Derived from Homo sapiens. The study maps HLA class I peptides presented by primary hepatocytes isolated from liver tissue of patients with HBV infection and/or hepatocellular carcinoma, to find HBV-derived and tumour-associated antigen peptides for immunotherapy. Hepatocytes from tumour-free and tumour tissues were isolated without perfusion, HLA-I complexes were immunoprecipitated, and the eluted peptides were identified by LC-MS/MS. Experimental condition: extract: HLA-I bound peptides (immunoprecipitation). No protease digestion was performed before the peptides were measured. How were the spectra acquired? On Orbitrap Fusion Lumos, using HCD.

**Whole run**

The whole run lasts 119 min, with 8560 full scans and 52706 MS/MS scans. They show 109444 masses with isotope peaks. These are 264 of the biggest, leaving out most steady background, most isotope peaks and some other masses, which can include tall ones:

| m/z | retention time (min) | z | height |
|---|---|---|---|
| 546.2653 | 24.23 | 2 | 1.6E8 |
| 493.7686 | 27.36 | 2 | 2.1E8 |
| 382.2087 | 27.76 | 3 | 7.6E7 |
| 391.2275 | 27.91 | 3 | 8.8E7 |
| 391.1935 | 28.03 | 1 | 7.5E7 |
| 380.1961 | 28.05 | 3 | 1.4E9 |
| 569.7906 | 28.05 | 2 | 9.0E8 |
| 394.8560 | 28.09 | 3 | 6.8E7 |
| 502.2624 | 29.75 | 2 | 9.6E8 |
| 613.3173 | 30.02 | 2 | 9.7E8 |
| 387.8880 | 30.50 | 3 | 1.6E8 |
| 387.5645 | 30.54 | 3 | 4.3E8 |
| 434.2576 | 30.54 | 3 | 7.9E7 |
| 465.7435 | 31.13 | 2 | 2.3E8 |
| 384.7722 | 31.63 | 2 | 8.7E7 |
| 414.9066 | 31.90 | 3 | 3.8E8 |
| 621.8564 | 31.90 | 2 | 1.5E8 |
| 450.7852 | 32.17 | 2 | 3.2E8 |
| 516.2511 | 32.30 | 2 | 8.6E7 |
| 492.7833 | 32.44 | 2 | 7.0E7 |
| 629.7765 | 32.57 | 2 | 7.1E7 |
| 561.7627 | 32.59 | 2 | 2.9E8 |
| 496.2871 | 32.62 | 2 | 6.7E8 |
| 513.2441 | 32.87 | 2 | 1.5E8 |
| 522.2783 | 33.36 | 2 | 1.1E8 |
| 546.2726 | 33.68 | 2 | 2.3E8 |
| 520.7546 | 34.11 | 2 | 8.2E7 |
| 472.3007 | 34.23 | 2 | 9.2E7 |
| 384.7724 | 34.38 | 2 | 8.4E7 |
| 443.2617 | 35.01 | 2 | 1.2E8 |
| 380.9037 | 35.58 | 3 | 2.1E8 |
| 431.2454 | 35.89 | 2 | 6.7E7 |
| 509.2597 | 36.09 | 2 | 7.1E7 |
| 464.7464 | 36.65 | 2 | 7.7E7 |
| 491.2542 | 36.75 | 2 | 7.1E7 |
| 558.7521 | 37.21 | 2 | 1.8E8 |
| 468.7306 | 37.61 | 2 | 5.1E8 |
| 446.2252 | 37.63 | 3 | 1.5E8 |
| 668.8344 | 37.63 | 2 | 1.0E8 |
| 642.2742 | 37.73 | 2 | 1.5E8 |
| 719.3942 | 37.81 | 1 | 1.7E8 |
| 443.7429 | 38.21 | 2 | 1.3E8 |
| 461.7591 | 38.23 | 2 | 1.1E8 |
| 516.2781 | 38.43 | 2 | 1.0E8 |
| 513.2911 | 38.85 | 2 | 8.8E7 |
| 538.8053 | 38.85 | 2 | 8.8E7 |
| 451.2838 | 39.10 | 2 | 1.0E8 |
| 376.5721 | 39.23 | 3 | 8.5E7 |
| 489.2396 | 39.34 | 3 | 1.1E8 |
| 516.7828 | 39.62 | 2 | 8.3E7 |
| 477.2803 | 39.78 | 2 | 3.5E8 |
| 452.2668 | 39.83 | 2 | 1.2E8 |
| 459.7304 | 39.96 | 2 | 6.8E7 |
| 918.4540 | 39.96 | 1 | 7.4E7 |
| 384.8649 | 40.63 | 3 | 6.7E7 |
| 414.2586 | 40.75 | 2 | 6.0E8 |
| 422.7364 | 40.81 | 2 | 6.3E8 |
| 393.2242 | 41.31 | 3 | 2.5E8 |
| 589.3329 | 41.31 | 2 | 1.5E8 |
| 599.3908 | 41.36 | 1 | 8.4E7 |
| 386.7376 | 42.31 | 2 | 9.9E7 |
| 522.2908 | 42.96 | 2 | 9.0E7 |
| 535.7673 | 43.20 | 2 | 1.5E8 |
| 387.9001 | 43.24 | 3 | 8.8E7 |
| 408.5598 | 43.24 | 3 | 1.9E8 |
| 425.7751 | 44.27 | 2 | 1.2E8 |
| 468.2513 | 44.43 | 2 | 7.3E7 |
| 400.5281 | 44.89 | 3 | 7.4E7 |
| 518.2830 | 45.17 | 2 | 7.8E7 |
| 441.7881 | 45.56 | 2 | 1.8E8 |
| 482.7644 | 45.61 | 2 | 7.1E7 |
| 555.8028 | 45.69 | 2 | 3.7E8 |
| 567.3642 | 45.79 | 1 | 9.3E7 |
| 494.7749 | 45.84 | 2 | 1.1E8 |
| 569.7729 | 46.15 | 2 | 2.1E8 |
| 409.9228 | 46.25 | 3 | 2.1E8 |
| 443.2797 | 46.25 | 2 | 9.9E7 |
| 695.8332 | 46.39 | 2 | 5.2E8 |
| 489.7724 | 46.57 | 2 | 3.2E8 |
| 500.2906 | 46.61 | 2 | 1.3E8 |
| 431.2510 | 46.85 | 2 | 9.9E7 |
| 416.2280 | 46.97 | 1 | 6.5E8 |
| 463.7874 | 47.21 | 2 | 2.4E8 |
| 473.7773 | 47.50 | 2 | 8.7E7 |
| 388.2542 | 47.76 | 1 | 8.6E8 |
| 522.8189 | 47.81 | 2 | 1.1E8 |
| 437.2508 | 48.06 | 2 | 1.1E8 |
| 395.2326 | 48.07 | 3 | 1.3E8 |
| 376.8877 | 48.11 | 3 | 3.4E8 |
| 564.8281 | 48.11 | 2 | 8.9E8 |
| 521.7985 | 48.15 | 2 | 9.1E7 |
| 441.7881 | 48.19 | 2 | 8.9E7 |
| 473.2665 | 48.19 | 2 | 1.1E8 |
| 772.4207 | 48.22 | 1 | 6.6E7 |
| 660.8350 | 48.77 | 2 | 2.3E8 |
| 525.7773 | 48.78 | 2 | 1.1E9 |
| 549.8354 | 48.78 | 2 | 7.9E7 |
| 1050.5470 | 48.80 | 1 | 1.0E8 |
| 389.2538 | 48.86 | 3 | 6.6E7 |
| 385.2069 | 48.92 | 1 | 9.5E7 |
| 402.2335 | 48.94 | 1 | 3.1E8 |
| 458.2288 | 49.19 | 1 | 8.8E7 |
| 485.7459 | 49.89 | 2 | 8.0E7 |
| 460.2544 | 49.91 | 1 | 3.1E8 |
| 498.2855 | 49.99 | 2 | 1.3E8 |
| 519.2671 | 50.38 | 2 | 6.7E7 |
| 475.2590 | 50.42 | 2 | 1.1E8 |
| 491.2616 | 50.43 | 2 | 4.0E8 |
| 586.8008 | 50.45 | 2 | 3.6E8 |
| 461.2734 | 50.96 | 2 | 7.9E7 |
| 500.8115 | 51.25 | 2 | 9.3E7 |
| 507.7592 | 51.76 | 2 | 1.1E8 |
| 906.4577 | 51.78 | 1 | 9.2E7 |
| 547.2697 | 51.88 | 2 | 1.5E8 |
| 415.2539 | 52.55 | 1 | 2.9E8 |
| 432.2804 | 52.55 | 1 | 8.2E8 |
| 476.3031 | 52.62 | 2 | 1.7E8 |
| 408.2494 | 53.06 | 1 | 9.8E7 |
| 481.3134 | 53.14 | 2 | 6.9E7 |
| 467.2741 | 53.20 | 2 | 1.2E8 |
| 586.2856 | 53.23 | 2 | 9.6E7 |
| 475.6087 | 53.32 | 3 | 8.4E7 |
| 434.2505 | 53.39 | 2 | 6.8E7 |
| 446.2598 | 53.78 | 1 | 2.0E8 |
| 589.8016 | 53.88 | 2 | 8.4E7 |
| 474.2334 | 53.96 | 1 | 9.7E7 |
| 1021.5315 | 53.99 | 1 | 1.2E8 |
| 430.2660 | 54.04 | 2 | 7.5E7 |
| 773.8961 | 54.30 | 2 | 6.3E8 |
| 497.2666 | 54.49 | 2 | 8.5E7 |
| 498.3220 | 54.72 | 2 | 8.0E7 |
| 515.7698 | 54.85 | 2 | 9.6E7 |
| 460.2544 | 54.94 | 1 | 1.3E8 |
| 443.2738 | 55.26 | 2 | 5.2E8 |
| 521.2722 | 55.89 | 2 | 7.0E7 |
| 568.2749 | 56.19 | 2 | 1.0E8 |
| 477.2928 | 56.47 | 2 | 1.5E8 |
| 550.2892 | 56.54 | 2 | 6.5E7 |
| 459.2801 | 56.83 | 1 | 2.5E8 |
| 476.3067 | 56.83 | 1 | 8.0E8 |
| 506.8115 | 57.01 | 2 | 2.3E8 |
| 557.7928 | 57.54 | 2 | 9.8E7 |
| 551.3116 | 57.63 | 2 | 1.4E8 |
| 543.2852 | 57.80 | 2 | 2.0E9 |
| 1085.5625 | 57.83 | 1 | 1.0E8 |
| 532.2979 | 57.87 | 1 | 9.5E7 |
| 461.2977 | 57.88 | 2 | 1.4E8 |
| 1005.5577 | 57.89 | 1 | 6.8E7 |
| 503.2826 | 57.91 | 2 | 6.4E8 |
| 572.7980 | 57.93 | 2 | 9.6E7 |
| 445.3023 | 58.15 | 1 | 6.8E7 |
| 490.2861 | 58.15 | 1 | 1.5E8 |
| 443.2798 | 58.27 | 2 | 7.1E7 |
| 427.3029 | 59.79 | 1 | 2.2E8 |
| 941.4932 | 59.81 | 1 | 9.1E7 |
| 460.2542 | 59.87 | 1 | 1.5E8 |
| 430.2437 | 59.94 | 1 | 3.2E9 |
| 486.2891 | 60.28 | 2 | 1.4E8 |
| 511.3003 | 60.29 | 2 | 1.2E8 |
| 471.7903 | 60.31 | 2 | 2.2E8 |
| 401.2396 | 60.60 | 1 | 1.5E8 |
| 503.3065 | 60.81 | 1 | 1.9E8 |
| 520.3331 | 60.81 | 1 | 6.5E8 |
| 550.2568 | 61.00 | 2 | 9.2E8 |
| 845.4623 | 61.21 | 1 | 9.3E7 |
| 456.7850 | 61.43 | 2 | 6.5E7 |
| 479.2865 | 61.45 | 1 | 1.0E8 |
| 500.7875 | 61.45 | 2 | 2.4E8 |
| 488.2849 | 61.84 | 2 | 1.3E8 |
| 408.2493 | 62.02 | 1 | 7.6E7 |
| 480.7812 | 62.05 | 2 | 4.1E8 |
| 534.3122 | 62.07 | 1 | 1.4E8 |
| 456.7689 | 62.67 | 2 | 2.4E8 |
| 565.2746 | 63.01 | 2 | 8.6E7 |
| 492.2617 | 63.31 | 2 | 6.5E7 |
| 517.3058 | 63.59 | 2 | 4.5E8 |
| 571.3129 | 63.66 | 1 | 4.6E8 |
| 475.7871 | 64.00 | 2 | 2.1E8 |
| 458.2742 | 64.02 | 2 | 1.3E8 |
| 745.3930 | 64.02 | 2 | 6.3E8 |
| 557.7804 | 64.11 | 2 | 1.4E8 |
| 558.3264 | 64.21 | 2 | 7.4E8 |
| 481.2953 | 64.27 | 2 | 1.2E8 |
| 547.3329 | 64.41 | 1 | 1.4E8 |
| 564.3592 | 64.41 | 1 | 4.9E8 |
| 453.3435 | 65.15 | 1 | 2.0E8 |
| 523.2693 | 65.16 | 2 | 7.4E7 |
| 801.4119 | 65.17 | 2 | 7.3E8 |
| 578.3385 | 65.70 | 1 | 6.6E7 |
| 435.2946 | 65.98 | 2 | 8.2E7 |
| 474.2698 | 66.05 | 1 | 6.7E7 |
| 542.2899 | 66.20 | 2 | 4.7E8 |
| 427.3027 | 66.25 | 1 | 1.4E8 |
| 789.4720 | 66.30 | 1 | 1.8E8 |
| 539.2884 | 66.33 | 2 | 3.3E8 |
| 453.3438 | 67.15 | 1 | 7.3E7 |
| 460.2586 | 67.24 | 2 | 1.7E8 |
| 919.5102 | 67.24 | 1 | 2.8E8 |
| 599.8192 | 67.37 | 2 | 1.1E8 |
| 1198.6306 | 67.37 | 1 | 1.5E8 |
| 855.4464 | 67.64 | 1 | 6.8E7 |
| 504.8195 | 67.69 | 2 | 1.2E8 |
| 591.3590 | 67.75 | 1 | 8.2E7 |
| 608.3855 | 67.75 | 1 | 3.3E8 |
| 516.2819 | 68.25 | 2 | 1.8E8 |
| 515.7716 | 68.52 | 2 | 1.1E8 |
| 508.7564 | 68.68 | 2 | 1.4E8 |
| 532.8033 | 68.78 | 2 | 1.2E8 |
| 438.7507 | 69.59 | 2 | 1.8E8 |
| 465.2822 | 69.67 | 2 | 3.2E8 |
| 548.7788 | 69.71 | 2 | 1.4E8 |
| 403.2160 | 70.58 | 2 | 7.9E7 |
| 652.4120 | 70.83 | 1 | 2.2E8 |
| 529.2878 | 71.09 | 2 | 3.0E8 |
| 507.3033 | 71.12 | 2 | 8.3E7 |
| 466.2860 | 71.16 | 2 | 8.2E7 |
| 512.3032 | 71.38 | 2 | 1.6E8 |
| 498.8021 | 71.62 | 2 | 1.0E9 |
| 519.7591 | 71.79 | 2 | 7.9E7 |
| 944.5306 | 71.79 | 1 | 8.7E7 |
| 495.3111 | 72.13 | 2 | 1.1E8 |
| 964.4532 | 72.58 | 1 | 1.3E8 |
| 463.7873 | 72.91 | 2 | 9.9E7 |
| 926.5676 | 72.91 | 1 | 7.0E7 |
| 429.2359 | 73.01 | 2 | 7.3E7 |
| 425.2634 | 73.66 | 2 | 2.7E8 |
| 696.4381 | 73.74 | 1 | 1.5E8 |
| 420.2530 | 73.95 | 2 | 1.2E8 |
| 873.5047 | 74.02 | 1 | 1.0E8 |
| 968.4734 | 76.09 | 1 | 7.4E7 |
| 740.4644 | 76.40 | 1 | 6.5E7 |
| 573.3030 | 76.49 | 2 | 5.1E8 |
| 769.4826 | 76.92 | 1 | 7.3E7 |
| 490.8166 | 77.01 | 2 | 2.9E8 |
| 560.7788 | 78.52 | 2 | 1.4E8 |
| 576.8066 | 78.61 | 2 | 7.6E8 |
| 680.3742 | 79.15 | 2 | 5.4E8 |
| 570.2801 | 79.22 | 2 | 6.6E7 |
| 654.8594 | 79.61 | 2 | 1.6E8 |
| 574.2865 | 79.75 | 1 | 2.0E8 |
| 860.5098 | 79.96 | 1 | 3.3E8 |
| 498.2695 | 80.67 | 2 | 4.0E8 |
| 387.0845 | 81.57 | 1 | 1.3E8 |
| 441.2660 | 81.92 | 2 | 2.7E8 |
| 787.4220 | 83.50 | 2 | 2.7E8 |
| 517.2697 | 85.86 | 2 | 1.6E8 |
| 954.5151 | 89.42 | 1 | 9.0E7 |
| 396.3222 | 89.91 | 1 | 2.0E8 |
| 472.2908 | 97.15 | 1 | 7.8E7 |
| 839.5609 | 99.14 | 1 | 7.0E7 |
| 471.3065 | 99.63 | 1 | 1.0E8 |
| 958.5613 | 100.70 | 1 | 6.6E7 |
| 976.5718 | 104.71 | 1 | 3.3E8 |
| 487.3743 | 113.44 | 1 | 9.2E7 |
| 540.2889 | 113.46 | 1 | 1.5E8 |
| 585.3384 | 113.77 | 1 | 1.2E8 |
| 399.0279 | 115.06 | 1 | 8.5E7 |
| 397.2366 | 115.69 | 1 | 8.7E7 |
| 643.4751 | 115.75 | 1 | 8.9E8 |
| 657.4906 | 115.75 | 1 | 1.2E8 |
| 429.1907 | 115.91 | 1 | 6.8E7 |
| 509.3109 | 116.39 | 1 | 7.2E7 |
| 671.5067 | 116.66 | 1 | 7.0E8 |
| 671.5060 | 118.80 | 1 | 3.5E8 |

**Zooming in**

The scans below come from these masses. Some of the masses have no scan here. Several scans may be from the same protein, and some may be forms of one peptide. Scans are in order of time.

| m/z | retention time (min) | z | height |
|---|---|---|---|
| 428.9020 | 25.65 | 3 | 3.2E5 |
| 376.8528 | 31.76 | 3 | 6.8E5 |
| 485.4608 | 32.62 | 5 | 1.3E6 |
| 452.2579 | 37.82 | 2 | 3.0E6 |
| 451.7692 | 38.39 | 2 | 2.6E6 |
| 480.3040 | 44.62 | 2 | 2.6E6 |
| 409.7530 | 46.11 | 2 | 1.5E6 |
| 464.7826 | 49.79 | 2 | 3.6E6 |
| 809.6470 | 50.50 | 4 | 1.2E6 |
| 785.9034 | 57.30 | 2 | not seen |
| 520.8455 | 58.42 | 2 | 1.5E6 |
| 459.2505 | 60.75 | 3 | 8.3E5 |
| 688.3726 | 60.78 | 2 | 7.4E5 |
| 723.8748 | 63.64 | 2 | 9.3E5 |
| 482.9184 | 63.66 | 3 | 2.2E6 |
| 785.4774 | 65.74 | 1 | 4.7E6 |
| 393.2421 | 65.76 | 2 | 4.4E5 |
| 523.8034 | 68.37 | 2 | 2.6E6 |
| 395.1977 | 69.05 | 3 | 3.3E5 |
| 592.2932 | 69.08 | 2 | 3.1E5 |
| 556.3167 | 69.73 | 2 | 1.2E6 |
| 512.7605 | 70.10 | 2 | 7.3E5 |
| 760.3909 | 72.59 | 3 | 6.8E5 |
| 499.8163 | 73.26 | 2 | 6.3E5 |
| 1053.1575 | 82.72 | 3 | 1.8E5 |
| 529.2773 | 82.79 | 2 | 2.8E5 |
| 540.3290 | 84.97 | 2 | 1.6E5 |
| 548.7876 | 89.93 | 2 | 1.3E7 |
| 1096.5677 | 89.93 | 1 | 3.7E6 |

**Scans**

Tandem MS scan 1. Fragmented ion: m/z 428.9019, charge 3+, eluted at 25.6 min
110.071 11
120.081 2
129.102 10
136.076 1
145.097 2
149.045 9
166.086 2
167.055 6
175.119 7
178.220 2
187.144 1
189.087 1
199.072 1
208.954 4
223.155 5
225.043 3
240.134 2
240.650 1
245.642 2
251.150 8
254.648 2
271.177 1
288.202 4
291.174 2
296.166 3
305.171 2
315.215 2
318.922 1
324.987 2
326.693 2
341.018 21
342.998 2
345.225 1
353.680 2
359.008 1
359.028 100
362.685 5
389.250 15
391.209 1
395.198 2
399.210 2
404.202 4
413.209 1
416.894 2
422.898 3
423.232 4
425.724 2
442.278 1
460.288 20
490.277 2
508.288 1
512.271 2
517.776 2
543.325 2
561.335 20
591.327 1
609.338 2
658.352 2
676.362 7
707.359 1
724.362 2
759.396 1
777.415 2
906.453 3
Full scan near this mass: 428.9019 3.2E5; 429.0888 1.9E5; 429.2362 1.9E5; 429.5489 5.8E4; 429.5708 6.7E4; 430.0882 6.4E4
Rank 1: HLKETDTATLR (99%)
Ions assigned:
110.071 H immonium
175.119 y1
223.155 a2
245.642 b4-H2O++
251.150 b2
254.648 b4++
271.177 y2-NH3
288.202 y2
296.166 b5-H2O++
305.171 b5++
353.680 b6-H2O++
362.685 b6++
389.250 y3
404.202 b7-H2O++
413.209 b7++
422.898 precursor-H2O+++
423.232 precursor-H2O+++ isotope
442.278 y4-H2O
460.288 y4
490.277 b4-H2O
508.288 b4
517.776 y9++
543.325 y5-H2O
561.335 y5
591.327 b5-H2O
609.338 b5
658.352 y6-H2O
676.362 y6
724.362 b6
759.396 y7-H2O
777.415 y7
906.453 y8

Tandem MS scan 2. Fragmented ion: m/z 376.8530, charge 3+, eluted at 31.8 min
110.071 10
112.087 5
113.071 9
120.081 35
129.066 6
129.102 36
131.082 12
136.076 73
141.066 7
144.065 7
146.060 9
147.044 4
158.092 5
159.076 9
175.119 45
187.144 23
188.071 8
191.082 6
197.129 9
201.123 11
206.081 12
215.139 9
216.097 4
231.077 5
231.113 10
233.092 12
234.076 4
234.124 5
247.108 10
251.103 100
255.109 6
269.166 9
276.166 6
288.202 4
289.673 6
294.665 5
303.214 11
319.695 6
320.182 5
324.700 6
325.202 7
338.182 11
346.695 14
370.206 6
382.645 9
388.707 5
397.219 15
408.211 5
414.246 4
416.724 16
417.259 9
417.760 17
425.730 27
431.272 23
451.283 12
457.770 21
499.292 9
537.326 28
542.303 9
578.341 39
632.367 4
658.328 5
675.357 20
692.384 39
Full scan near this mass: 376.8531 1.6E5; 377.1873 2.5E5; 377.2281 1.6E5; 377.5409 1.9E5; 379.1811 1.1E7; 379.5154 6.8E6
Rank 1: DYGTNFQKR (99%)
Ions assigned:
112.087 R-NH3 immonium
120.081 F immonium
131.082 int(GT-CO)
136.076 Y immonium
141.066 int(GT-H2O)
158.092 y1-NH3
159.076 int(GT)
175.119 y1
216.097 int(TN)
251.103 a2
289.673 y4++
303.214 y2
338.182 y5-NH3++
346.695 y5++
388.707 y6-NH3++
397.219 y6++
414.246 y3-NH3
416.724 y7-H2O++
425.730 y7++
431.272 y3
578.341 y4
675.357 y5-NH3
692.384 y5

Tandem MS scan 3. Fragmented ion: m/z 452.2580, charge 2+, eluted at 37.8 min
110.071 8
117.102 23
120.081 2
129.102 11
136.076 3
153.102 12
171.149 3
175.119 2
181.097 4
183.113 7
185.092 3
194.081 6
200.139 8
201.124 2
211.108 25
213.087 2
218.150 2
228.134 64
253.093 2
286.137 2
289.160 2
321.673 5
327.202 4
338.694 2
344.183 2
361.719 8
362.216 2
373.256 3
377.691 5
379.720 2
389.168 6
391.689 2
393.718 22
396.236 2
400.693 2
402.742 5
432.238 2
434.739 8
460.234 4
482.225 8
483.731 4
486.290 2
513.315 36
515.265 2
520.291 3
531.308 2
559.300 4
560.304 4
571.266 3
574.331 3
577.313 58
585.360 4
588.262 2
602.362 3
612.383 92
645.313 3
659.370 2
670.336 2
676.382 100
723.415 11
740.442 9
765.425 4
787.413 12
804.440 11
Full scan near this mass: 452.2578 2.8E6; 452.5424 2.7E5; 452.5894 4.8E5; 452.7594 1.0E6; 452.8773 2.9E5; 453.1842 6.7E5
Rank 1: VQVGM(ox)RVV (99%)
Ions assigned:
200.139 a2
211.108 b2-NH3
228.134 b2
289.160 y5++
327.202 b3
338.694 y6++
344.183 b6++
373.256 y3
393.718 b7++
460.234 int(VGM(ox)R)
513.315 y5-CH4SO
520.291 y4
577.313 y5
612.383 y6-CH4SO
670.336 b6-NH3
676.382 y6
740.442 y7-CH4SO
787.413 y7-NH3
804.440 y7

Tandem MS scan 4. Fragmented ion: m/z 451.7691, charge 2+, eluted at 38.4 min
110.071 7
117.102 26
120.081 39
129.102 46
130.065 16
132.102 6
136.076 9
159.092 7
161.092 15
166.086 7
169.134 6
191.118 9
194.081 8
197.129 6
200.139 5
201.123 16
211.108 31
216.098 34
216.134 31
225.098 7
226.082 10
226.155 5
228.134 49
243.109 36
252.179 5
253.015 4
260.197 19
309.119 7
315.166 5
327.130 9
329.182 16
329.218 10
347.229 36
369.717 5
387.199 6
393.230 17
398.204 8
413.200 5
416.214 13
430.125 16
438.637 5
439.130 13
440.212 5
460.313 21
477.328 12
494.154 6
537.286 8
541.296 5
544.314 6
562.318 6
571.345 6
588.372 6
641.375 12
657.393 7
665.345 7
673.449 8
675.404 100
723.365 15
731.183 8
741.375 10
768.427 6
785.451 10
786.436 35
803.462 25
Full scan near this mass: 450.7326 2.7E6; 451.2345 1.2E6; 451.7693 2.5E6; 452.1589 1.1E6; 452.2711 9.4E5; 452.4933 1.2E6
Rank 1: VQSQISKI (99%)
Ions assigned:
132.102 y1
200.139 a2
201.123 int(IS)
211.108 b2-NH3
216.098 int(QS)
216.134 int(SK)
228.134 b2
260.197 y2
315.166 b3
329.182 int(SQI)
329.218 y3-H2O
347.229 y3
393.230 y7-H2O++
416.214 int(SQIS)
460.313 y4
571.345 y5-NH3
588.372 y5
657.393 y6-H2O
675.404 y6
785.451 y7-H2O
786.436 y7-NH3
803.462 y7

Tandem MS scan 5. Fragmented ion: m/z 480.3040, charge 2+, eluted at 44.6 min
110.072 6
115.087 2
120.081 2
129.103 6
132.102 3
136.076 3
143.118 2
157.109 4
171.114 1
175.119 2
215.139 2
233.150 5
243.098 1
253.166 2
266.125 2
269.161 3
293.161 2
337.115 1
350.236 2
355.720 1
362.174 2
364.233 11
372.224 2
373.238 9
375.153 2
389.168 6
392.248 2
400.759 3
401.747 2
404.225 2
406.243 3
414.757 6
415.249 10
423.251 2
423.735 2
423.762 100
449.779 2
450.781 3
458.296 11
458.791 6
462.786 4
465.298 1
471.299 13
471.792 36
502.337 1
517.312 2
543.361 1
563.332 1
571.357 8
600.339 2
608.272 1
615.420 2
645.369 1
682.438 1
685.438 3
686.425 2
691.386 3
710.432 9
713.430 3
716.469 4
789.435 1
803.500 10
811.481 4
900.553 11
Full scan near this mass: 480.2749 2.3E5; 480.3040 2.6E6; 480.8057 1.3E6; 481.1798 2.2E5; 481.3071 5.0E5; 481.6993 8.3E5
Rank 1: RSTLLRTI (99%)
Ions assigned:
132.102 y1
215.139 y2-H2O
233.150 y2
355.720 b6-NH3++
364.233 b6++
372.224 y3-NH3
406.243 b7-NH3++
414.757 b7++
471.299 precursor-H2O++
471.792 precursor-NH3++
502.337 y4
543.361 a5
571.357 b5
615.420 y5
710.432 b6-NH3
716.469 y6
803.500 y7
811.481 b7-NH3

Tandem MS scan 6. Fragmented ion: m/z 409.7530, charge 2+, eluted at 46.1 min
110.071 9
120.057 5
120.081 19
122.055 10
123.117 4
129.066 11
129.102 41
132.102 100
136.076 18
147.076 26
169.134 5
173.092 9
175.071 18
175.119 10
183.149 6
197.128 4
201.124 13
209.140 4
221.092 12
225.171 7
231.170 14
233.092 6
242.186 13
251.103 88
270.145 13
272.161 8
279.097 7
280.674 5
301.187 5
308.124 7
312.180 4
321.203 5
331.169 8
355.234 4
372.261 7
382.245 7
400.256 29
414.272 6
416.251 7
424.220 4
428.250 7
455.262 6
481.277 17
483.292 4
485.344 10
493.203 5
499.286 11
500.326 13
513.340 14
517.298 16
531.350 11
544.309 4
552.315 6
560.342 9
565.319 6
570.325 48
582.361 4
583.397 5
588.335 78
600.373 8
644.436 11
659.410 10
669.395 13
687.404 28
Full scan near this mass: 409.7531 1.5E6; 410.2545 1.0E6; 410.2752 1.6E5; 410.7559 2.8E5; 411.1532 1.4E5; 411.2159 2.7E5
Rank 1: SSLKTAVI (95%)
Ions assigned:
132.102 y1
147.076 a2
173.092 int(TA)
175.071 b2
201.124 int(SL)
231.170 y2
242.186 int(LK)
270.145 b3-H2O
272.161 int(TAV)
301.187 int(KTA)
400.256 int(KTAV)
414.272 int(LKTA)
416.251 b4
499.286 b5-H2O
513.340 y5-H2O
517.298 b5
531.350 y5
560.342 a6
570.325 b6-H2O
588.335 b6
644.436 y6
659.410 a7
669.395 b7-H2O
687.404 b7

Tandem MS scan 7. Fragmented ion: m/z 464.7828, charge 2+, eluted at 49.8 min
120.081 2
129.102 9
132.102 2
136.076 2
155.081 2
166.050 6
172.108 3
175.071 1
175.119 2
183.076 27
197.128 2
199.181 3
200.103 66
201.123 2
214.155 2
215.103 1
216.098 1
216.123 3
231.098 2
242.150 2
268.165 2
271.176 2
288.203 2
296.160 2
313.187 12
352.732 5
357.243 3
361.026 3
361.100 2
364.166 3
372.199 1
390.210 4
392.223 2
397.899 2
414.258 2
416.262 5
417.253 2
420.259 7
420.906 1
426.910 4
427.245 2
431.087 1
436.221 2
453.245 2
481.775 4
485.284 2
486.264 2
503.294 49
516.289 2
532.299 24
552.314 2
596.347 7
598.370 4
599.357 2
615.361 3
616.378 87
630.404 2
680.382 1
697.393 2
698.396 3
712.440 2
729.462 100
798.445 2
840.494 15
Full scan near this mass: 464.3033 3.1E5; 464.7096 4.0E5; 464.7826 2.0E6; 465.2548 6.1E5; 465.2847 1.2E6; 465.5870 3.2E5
Rank 1: AQILSQRI (99%)
Ions assigned:
132.102 y1
172.108 a2
183.076 b2-NH3
200.103 b2
201.123 int(LS)
214.155 int(QI-CO)
216.098 int(SQ)
242.150 int(QI)
271.176 y2-NH3
288.203 y2
296.160 b3-NH3
313.187 b3
372.199 int(SQR)
416.262 y3
420.259 y7-H2O++
485.284 y4-H2O
486.264 y4-NH3
503.294 y4
598.370 y5-H2O
599.357 y5-NH3
616.378 y5
712.440 y6-NH3
729.462 y6
840.494 y7-NH3

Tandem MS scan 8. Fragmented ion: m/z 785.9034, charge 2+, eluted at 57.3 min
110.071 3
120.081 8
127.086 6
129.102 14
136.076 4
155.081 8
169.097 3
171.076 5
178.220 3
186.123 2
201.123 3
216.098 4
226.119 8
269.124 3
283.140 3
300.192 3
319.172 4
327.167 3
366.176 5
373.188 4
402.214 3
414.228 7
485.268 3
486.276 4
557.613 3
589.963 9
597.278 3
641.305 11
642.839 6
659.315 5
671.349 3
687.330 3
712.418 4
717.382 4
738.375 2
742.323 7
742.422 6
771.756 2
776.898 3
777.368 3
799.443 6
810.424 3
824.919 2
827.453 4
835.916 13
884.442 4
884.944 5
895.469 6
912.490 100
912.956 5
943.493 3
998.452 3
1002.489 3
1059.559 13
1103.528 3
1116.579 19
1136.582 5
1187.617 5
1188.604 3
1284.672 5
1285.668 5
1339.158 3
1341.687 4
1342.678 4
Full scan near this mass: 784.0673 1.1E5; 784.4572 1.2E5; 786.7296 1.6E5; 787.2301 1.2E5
Rank 1: no reliable match

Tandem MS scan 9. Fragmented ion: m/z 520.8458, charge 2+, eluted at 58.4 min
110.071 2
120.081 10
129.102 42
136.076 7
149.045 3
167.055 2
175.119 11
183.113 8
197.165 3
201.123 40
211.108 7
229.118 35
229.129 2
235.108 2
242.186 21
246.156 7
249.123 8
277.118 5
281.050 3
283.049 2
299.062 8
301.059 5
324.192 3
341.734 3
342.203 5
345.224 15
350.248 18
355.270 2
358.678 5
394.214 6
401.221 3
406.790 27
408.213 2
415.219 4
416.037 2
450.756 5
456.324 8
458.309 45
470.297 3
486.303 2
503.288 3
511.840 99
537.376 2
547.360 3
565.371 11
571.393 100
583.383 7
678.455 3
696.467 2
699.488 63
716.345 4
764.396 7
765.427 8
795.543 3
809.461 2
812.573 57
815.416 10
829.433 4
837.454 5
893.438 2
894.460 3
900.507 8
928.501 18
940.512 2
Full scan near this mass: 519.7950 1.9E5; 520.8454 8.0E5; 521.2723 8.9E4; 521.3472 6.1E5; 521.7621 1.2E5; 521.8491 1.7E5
Rank 1: EVLKLLVAR (99%)
Ions assigned:
175.119 y1
201.123 a2
211.108 b2-H2O
229.118 b2
229.129 y2-NH3
242.186 int(LK)
246.156 y2
324.192 b3-H2O
341.734 y6-NH3++
342.203 b3
345.224 y3
350.248 y6++
355.270 int(LKL)
406.790 y7++
456.324 y8++
458.309 y4
470.297 b4
511.840 precursor-H2O++
565.371 b5-H2O
571.393 y5
583.383 b5
678.455 b6-H2O
696.467 b6
699.488 y6
812.573 y7

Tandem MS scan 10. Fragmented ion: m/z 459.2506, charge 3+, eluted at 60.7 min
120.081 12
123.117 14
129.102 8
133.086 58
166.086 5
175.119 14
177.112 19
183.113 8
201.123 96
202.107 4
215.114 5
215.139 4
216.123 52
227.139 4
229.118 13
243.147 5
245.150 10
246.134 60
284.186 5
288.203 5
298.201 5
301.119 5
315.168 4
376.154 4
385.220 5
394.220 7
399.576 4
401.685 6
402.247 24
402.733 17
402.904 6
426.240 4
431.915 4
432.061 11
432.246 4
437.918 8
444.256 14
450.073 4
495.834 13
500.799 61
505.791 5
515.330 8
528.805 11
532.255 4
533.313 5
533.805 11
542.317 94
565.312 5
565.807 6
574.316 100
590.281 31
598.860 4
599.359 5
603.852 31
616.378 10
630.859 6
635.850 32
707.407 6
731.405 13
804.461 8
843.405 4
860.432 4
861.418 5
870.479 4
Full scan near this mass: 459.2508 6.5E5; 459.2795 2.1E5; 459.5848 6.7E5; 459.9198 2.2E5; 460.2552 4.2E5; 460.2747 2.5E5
Rank 1: DLM(ox)LRDTLNIR (99%)
Ions assigned:
175.119 y1
201.123 a2
229.118 b2
288.203 y2
376.154 b3
385.220 y3-NH3
402.247 y3
437.918 precursor-CH4SO+++
444.256 y7++
500.799 y8++
515.330 y4
532.255 int(M(ox)LRD)
542.317 y9-CH4SO++
565.312 y9-H2O++
565.807 y9-NH3++
574.316 y9++
598.860 y10-CH4SO++
599.359 y10-CH4SO++ isotope
616.378 y5
630.859 y10++
731.405 y6
843.405 b7-H2O
861.418 b7
870.479 y7-NH3

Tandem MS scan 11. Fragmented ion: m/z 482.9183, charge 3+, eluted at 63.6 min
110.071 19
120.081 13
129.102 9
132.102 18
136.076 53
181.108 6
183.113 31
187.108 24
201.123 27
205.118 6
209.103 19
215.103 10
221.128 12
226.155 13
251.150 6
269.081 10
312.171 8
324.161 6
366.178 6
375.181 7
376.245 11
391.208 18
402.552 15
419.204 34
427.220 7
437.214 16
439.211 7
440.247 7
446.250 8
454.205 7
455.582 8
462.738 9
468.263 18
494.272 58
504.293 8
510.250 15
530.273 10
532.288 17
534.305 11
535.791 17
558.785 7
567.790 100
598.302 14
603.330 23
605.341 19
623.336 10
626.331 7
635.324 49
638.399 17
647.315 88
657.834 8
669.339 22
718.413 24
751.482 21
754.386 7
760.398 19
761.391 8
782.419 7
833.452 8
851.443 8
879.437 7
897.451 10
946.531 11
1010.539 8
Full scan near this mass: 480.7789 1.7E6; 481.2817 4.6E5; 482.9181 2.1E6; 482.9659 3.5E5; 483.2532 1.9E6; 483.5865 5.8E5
Rank 1: EVAHLDLARM(ox)YI (99%)
Ions assigned:
110.071 H immonium
132.102 y1
136.076 Y immonium
181.108 int(AH-CO)
201.123 a2
209.103 int(AH)
251.150 int(HL)
324.161 b6-H2O++
366.178 int(HLD)
375.181 int(ARM(ox))
419.204 b4-H2O
437.214 b4
494.272 b9-H2O++
532.288 b5-H2O
534.305 y4-CH4SO
567.790 b10-H2O++
598.302 y4
605.341 y5-CH4SO
647.315 b6-H2O
669.339 y5
760.398 b7-H2O
782.419 y6
833.452 y7-CH4SO
879.437 y7-H2O
897.451 y7
946.531 y8-CH4SO
1010.539 y8

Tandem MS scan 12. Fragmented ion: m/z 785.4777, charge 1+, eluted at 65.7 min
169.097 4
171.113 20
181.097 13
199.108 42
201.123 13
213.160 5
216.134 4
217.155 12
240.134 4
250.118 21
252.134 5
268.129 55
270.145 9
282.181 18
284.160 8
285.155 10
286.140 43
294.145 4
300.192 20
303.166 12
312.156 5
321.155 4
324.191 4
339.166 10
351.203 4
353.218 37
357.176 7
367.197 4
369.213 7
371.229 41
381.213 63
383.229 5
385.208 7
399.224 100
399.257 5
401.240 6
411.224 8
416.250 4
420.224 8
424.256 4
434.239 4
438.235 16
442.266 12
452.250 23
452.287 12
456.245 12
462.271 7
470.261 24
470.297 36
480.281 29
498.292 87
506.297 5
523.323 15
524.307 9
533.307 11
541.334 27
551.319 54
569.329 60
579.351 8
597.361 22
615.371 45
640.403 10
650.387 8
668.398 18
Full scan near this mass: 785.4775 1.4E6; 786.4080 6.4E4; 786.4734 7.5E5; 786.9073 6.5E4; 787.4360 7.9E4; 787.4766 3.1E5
Rank 1: VAPTSLVV (90%)
Ions assigned:
171.113 b2
217.155 y2
252.134 int(APT-H2O)
268.129 int(PTS-H2O)
270.145 int(APT)
282.181 int(SLV-H2O)
286.140 int(PTS)
300.192 int(SLV)
351.203 b4-H2O
357.176 int(APTS)
369.213 b4
399.224 int(PTSL)
399.257 y4-H2O
401.240 int(TSLV)
438.235 b5-H2O
456.245 b5
498.292 int(PTSLV)
541.334 a6
551.319 b6-H2O
569.329 b6
597.361 y6-H2O
615.371 y6
640.403 a7
650.387 b7-H2O
668.398 b7

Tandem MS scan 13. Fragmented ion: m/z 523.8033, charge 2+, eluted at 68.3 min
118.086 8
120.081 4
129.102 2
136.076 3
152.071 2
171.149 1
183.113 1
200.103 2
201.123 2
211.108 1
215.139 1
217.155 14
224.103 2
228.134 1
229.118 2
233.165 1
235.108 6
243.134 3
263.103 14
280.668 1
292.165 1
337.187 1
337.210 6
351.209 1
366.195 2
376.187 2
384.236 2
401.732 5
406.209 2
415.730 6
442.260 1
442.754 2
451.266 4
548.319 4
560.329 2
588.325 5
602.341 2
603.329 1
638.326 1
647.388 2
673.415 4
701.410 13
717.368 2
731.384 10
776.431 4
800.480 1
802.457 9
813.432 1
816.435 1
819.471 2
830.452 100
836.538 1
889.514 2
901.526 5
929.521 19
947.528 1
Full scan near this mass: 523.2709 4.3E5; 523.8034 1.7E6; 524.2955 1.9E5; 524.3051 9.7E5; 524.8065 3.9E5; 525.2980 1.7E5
Rank 1: VQRGFLEVV (99%)
Ions assigned:
118.086 y1
120.081 F immonium
201.123 int(EV-CO)
211.108 b2-NH3
215.139 int(LE-CO)
217.155 y2
228.134 b2
229.118 int(EV)
243.134 int(LE)
351.209 b6++
384.236 b3
415.730 b7++
560.329 a5
588.325 b5
673.415 a6
701.410 b6
802.457 a7
813.432 b7-NH3
819.471 y7
830.452 b7
901.526 a8
929.521 b8
947.528 y8

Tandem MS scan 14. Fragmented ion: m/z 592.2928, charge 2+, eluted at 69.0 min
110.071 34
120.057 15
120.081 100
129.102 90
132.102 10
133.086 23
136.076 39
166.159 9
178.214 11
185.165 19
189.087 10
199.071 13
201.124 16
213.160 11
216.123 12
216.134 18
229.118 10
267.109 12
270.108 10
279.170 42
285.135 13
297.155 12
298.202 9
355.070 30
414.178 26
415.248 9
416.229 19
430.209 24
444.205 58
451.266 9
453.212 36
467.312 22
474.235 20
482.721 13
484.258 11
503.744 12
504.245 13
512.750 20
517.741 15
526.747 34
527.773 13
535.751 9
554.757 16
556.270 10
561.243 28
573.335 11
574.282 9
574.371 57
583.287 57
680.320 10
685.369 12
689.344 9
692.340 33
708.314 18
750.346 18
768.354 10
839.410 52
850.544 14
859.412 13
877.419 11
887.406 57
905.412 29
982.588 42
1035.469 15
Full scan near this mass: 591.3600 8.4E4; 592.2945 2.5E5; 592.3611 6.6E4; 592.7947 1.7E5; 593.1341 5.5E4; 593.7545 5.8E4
Rank 1: ESKFFEHFI (99%)
Ions assigned:
110.071 H immonium
120.081 F immonium
132.102 y1
189.087 a2
199.071 b2-H2O
216.134 int(SK)
267.109 int(EH)
279.170 y2
285.135 int(HF)
414.178 int(FEH)
416.229 y3
444.205 b7-H2O++
453.212 b7++
474.235 b4-H2O
484.258 y7++
517.741 b8-H2O++
526.747 b8++
527.773 y8++
561.243 int(FFEH)
583.287 precursor-H2O++
692.340 y5
750.346 b6-H2O
768.354 b6
839.410 y6
877.419 a7
887.406 b7-H2O
905.412 b7

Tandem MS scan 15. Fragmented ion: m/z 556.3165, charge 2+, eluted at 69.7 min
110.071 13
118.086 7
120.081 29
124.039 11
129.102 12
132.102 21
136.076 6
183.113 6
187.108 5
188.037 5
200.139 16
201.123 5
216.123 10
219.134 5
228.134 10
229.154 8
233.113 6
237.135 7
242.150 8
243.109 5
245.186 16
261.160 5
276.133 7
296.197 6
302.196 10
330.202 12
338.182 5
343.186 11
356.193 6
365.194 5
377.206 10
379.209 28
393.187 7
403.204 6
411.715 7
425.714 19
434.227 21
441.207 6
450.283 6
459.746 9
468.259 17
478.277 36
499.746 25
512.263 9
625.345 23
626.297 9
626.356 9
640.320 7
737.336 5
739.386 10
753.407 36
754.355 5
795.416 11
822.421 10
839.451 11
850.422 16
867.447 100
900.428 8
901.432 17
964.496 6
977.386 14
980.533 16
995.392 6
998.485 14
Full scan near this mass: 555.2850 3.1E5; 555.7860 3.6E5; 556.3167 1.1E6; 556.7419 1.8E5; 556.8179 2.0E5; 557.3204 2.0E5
Rank 1: IQHVFQNLI (98%)
Ions assigned:
110.071 H immonium
120.081 F immonium
132.102 y1
200.139 int(NL-CO)
228.134 int(NL)
237.135 int(HV)
242.150 b2
243.109 int(QN)
245.186 y2
276.133 int(FQ)
356.193 int(QNL)
365.194 int(QHV)
377.206 b6++
379.209 b3
425.714 b7-NH3++
434.227 b7++
450.283 a4
478.277 b4
512.263 int(QHVF)
625.345 b5
753.407 b6
839.451 a7
850.422 b7-NH3
867.447 b7
980.533 b8

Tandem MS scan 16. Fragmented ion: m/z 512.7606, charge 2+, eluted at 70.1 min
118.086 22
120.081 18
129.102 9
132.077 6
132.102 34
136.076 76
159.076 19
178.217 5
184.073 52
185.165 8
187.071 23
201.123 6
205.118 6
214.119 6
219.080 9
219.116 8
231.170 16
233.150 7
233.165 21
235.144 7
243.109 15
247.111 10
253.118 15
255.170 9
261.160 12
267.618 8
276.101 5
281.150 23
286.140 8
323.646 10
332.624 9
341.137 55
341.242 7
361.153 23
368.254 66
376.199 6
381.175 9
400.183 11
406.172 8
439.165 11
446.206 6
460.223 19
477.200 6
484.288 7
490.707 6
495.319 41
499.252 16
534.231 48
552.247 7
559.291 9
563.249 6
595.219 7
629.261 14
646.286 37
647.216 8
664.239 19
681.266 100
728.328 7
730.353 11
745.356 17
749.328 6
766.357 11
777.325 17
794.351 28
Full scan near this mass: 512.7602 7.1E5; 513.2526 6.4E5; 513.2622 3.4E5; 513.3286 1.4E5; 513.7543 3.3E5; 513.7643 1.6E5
Rank 1: NQYQM(ox)LVL (95%)
Ions assigned:
132.102 y1
136.076 Y immonium
231.170 y2
243.109 b2
406.172 b3
439.165 int(YQM(ox))
534.231 b4
552.247 int(YQM(ox)L)
664.239 b5-NH3
681.266 b5
730.353 b6-CH4SO
766.357 a6
777.325 b6-NH3
794.351 b6
Another precursor seems to contribute: DAVNVM(ox)VYV [z=2] - y1 118.086, b2 187.071, y2 281.150, b3 286.140, b4 400.183, b5 499.252, b6 646.286, b7 745.356

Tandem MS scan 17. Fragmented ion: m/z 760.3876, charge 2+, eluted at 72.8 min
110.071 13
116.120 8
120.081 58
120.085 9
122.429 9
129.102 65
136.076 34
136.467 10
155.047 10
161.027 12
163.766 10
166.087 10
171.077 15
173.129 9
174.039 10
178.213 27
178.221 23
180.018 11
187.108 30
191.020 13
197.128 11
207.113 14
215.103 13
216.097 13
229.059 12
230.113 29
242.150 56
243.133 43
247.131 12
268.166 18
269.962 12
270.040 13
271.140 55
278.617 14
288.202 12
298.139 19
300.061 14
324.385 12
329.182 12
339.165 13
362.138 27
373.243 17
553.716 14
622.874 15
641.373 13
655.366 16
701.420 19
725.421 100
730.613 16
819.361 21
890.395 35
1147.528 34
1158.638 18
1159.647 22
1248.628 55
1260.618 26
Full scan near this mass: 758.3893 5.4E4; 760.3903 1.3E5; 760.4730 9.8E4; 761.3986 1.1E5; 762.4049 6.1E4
Rank 1: DVM(ox)SEQLAKELQL (95%)
Ions assigned:
187.108 a2
215.103 b2
242.150 y2-H2O
243.133 y2-NH3
298.139 b3-CH4SO
329.182 int(AKE)
362.138 b3
373.243 y3
701.420 y6
819.361 b7
890.395 b8
1147.528 b10
1158.638 y10
1159.647 y10 isotope
1260.618 b11

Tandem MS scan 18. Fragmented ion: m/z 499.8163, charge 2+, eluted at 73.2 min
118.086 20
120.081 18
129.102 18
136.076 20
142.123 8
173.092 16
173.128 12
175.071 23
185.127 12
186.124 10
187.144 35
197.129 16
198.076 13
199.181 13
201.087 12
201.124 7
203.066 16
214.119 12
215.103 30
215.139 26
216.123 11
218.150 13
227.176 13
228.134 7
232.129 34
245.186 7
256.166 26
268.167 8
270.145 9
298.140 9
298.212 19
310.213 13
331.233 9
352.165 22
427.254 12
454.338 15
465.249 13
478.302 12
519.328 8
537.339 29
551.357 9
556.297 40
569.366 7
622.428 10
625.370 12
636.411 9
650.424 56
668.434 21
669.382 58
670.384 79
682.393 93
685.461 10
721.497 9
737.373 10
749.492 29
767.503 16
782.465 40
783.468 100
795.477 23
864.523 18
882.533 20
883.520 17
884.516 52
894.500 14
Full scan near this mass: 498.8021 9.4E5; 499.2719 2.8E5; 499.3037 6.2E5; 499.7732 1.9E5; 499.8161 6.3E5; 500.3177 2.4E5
Rank 1: EAIKLLVNV (99%)
Ions assigned:
118.086 y1
173.092 a2
201.087 b2
214.119 y2-H2O
215.103 y2-NH3
232.129 y2
427.254 y4-NH3
454.338 int(KLLV)
537.339 b5-H2O
650.424 b6-H2O
668.434 b6
685.461 y6
749.492 b7-H2O
767.503 b7
864.523 b8-NH3

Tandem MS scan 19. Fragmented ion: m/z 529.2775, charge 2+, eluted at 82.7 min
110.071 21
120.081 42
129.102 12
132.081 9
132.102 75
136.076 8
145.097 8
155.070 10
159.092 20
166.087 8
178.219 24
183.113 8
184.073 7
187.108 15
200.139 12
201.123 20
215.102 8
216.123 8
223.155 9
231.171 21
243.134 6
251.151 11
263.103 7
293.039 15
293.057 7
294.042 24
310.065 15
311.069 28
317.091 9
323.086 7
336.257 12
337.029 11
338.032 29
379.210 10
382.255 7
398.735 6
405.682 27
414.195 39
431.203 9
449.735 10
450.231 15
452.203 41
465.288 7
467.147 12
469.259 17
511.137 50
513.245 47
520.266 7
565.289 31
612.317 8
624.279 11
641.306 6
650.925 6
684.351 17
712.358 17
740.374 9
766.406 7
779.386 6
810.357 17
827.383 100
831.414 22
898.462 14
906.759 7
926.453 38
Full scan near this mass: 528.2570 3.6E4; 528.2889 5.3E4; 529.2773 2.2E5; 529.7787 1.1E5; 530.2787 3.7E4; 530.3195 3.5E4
Rank 1: WQHLFDVI (90%)
Ions assigned:
110.071 H immonium
120.081 F immonium
132.102 y1
159.092 W immonium
187.108 int(DV-CO)
215.102 int(DV)
223.155 int(HL-CO)
231.171 y2
251.151 int(HL)
263.103 int(FD)
379.210 int(QHL)
405.682 b6-NH3++
414.195 b6++
452.203 b3
513.245 int(HLFD)
565.289 b4
712.358 b5
810.357 b6-NH3
827.383 b6
898.462 a7
926.453 b7

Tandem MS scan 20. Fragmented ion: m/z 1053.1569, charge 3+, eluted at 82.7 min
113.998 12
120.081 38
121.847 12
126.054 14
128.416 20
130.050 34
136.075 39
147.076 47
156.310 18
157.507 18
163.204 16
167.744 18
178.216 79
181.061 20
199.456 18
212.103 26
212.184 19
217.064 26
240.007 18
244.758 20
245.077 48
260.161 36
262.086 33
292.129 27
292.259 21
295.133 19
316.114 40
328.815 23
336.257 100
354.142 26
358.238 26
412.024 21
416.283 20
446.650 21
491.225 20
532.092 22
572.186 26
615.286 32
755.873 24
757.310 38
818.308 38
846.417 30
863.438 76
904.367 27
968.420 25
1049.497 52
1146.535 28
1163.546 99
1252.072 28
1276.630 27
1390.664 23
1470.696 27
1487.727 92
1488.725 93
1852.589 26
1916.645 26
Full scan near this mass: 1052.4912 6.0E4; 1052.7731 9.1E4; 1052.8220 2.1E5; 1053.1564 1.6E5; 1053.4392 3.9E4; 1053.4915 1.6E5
Rank 1: unassigned

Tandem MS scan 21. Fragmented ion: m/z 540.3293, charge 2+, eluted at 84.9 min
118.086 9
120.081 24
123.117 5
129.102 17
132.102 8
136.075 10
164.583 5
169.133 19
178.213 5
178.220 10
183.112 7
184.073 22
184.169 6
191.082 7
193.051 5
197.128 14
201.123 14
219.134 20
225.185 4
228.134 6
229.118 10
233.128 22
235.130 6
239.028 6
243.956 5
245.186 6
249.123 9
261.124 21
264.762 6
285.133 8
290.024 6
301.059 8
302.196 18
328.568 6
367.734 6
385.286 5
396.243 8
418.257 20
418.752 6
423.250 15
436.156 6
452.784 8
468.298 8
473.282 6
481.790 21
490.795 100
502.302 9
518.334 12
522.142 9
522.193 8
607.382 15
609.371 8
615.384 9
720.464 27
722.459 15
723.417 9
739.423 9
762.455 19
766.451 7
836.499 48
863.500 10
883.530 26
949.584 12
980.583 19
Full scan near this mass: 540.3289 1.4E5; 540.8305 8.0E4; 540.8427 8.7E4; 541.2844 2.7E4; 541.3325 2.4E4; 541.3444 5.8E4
Rank 1: VPYLKIFTV (99%)
Ions assigned:
118.086 y1
120.081 F immonium
136.075 Y immonium
169.133 a2
197.128 b2
201.123 y2-H2O
219.134 y2
481.790 b8++
490.795 y8++
502.302 int(PYLK)
518.334 int(YLKI)
607.382 y5
615.384 int(PYLKI)
720.464 y6
762.455 int(PYLKIF)
883.530 y7
980.583 y8

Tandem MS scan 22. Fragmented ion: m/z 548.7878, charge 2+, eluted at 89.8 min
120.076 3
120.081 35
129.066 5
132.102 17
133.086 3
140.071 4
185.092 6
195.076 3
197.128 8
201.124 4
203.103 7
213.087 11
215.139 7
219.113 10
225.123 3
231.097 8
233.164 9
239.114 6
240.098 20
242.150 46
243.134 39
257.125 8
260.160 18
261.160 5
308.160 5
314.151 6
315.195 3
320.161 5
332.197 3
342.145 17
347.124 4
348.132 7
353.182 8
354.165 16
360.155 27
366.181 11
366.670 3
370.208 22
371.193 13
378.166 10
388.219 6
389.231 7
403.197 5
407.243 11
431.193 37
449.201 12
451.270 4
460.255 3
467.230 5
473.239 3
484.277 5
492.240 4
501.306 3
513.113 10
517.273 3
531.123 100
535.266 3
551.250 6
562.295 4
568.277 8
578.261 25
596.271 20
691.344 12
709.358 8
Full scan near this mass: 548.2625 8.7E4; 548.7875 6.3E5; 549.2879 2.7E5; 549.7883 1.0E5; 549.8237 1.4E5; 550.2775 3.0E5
Rank 1: ETFAFIQQL (99%)
Ions assigned:
120.081 F immonium
132.102 y1
203.103 a2
213.087 b2-H2O
219.113 int(FA)
231.097 b2
233.164 int(FI-CO)
242.150 y2-H2O
243.134 y2-NH3
257.125 int(QQ)
260.160 y2
261.160 int(FI)
320.161 int(TFA)
332.197 int(AFI)
360.155 b3-H2O
366.181 int(FAF)
370.208 y3-H2O
371.193 y3-NH3
378.166 b3
388.219 y3
431.193 b4-H2O
449.201 b4
460.255 int(AFIQ)
467.230 int(TFAF)
484.277 y4-NH3
501.306 y4
517.273 int(FIQQ)
568.277 a5
578.261 b5-H2O
596.271 b5
691.344 b6-H2O
709.358 b6

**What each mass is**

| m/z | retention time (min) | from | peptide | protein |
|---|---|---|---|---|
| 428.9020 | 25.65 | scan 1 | HLKETDTATLR | SYNE2 |
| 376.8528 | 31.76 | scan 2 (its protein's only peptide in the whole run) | DYGTNFQKR | EPHA2 (rests on one peptide) |
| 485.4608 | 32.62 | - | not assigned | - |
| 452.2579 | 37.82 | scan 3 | VQVGM(ox)RVV | MIB2 |
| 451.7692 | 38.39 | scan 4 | VQSQISKI | SYNE2 |
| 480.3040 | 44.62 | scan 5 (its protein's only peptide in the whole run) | RSTLLRTI | GALNT14 (rests on one peptide) |
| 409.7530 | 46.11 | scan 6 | SSLKTAVI | SYNE2 |
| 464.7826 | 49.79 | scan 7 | AQILSQRI | SYNE2 |
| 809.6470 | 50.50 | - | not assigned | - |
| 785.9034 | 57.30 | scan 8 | not assigned | - |
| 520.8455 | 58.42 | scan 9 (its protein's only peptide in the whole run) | EVLKLLVAR | ANKRD52 (rests on one peptide) |
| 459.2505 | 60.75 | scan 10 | DLM(ox)LRDTLNIR | PBRM1 |
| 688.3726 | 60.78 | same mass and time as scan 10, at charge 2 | DLM(ox)LRDTLNIR | PBRM1 |
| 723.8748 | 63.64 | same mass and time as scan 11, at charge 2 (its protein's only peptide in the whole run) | EVAHLDLARM(ox)YI | IFIT1 (rests on one peptide) |
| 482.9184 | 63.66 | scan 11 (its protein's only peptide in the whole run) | EVAHLDLARM(ox)YI | IFIT1 (rests on one peptide) |
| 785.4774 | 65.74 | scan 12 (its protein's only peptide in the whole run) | VAPTSLVV | TMEM209 (rests on one peptide) |
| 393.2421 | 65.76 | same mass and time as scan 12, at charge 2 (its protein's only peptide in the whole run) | VAPTSLVV | TMEM209 (rests on one peptide) |
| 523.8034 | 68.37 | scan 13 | VQRGFLEVV | MIB2 |
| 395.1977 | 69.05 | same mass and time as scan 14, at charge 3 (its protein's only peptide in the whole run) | ESKFFEHFI | OTUB1 (rests on one peptide) |
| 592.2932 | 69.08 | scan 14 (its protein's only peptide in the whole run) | ESKFFEHFI | OTUB1 (rests on one peptide) |
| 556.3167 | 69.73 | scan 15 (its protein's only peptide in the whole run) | IQHVFQNLI | CENPH (rests on one peptide) |
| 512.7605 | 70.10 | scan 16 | NQYQM(ox)LVL | SYNE2 |
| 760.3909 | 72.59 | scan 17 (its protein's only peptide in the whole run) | DVM(ox)SEQLAKELQL | RIOK3 (rests on one peptide) |
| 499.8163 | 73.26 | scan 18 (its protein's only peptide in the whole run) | EAIKLLVNV | DEDD (rests on one peptide) |
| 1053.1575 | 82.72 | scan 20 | not assigned | - |
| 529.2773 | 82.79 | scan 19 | WQHLFDVI | SYNE2 |
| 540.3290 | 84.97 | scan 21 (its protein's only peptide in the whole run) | VPYLKIFTV | DUSP11 (rests on one peptide) |
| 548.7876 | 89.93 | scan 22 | ETFAFIQQL | SYNE2 |
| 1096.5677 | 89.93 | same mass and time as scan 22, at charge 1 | ETFAFIQQL | SYNE2 |

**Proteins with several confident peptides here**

- Scans 1, 4, 6, 7, 16, 19 and 22: 7 peptides of Nesprin-2 (SYNE2, Q8WXH0). These scans cover residues 1446-1453, 2813-2820, 3084-3091, 5002-5009, 5017-5027, 6003-6010 and 6019-6027 of its 6885 residues.
- Scans 3 and 13: 2 peptides of E3 ubiquitin-protein ligase MIB2 (MIB2, Q96AX9). These scans cover residues 9-16 and 539-547 of its 955 residues.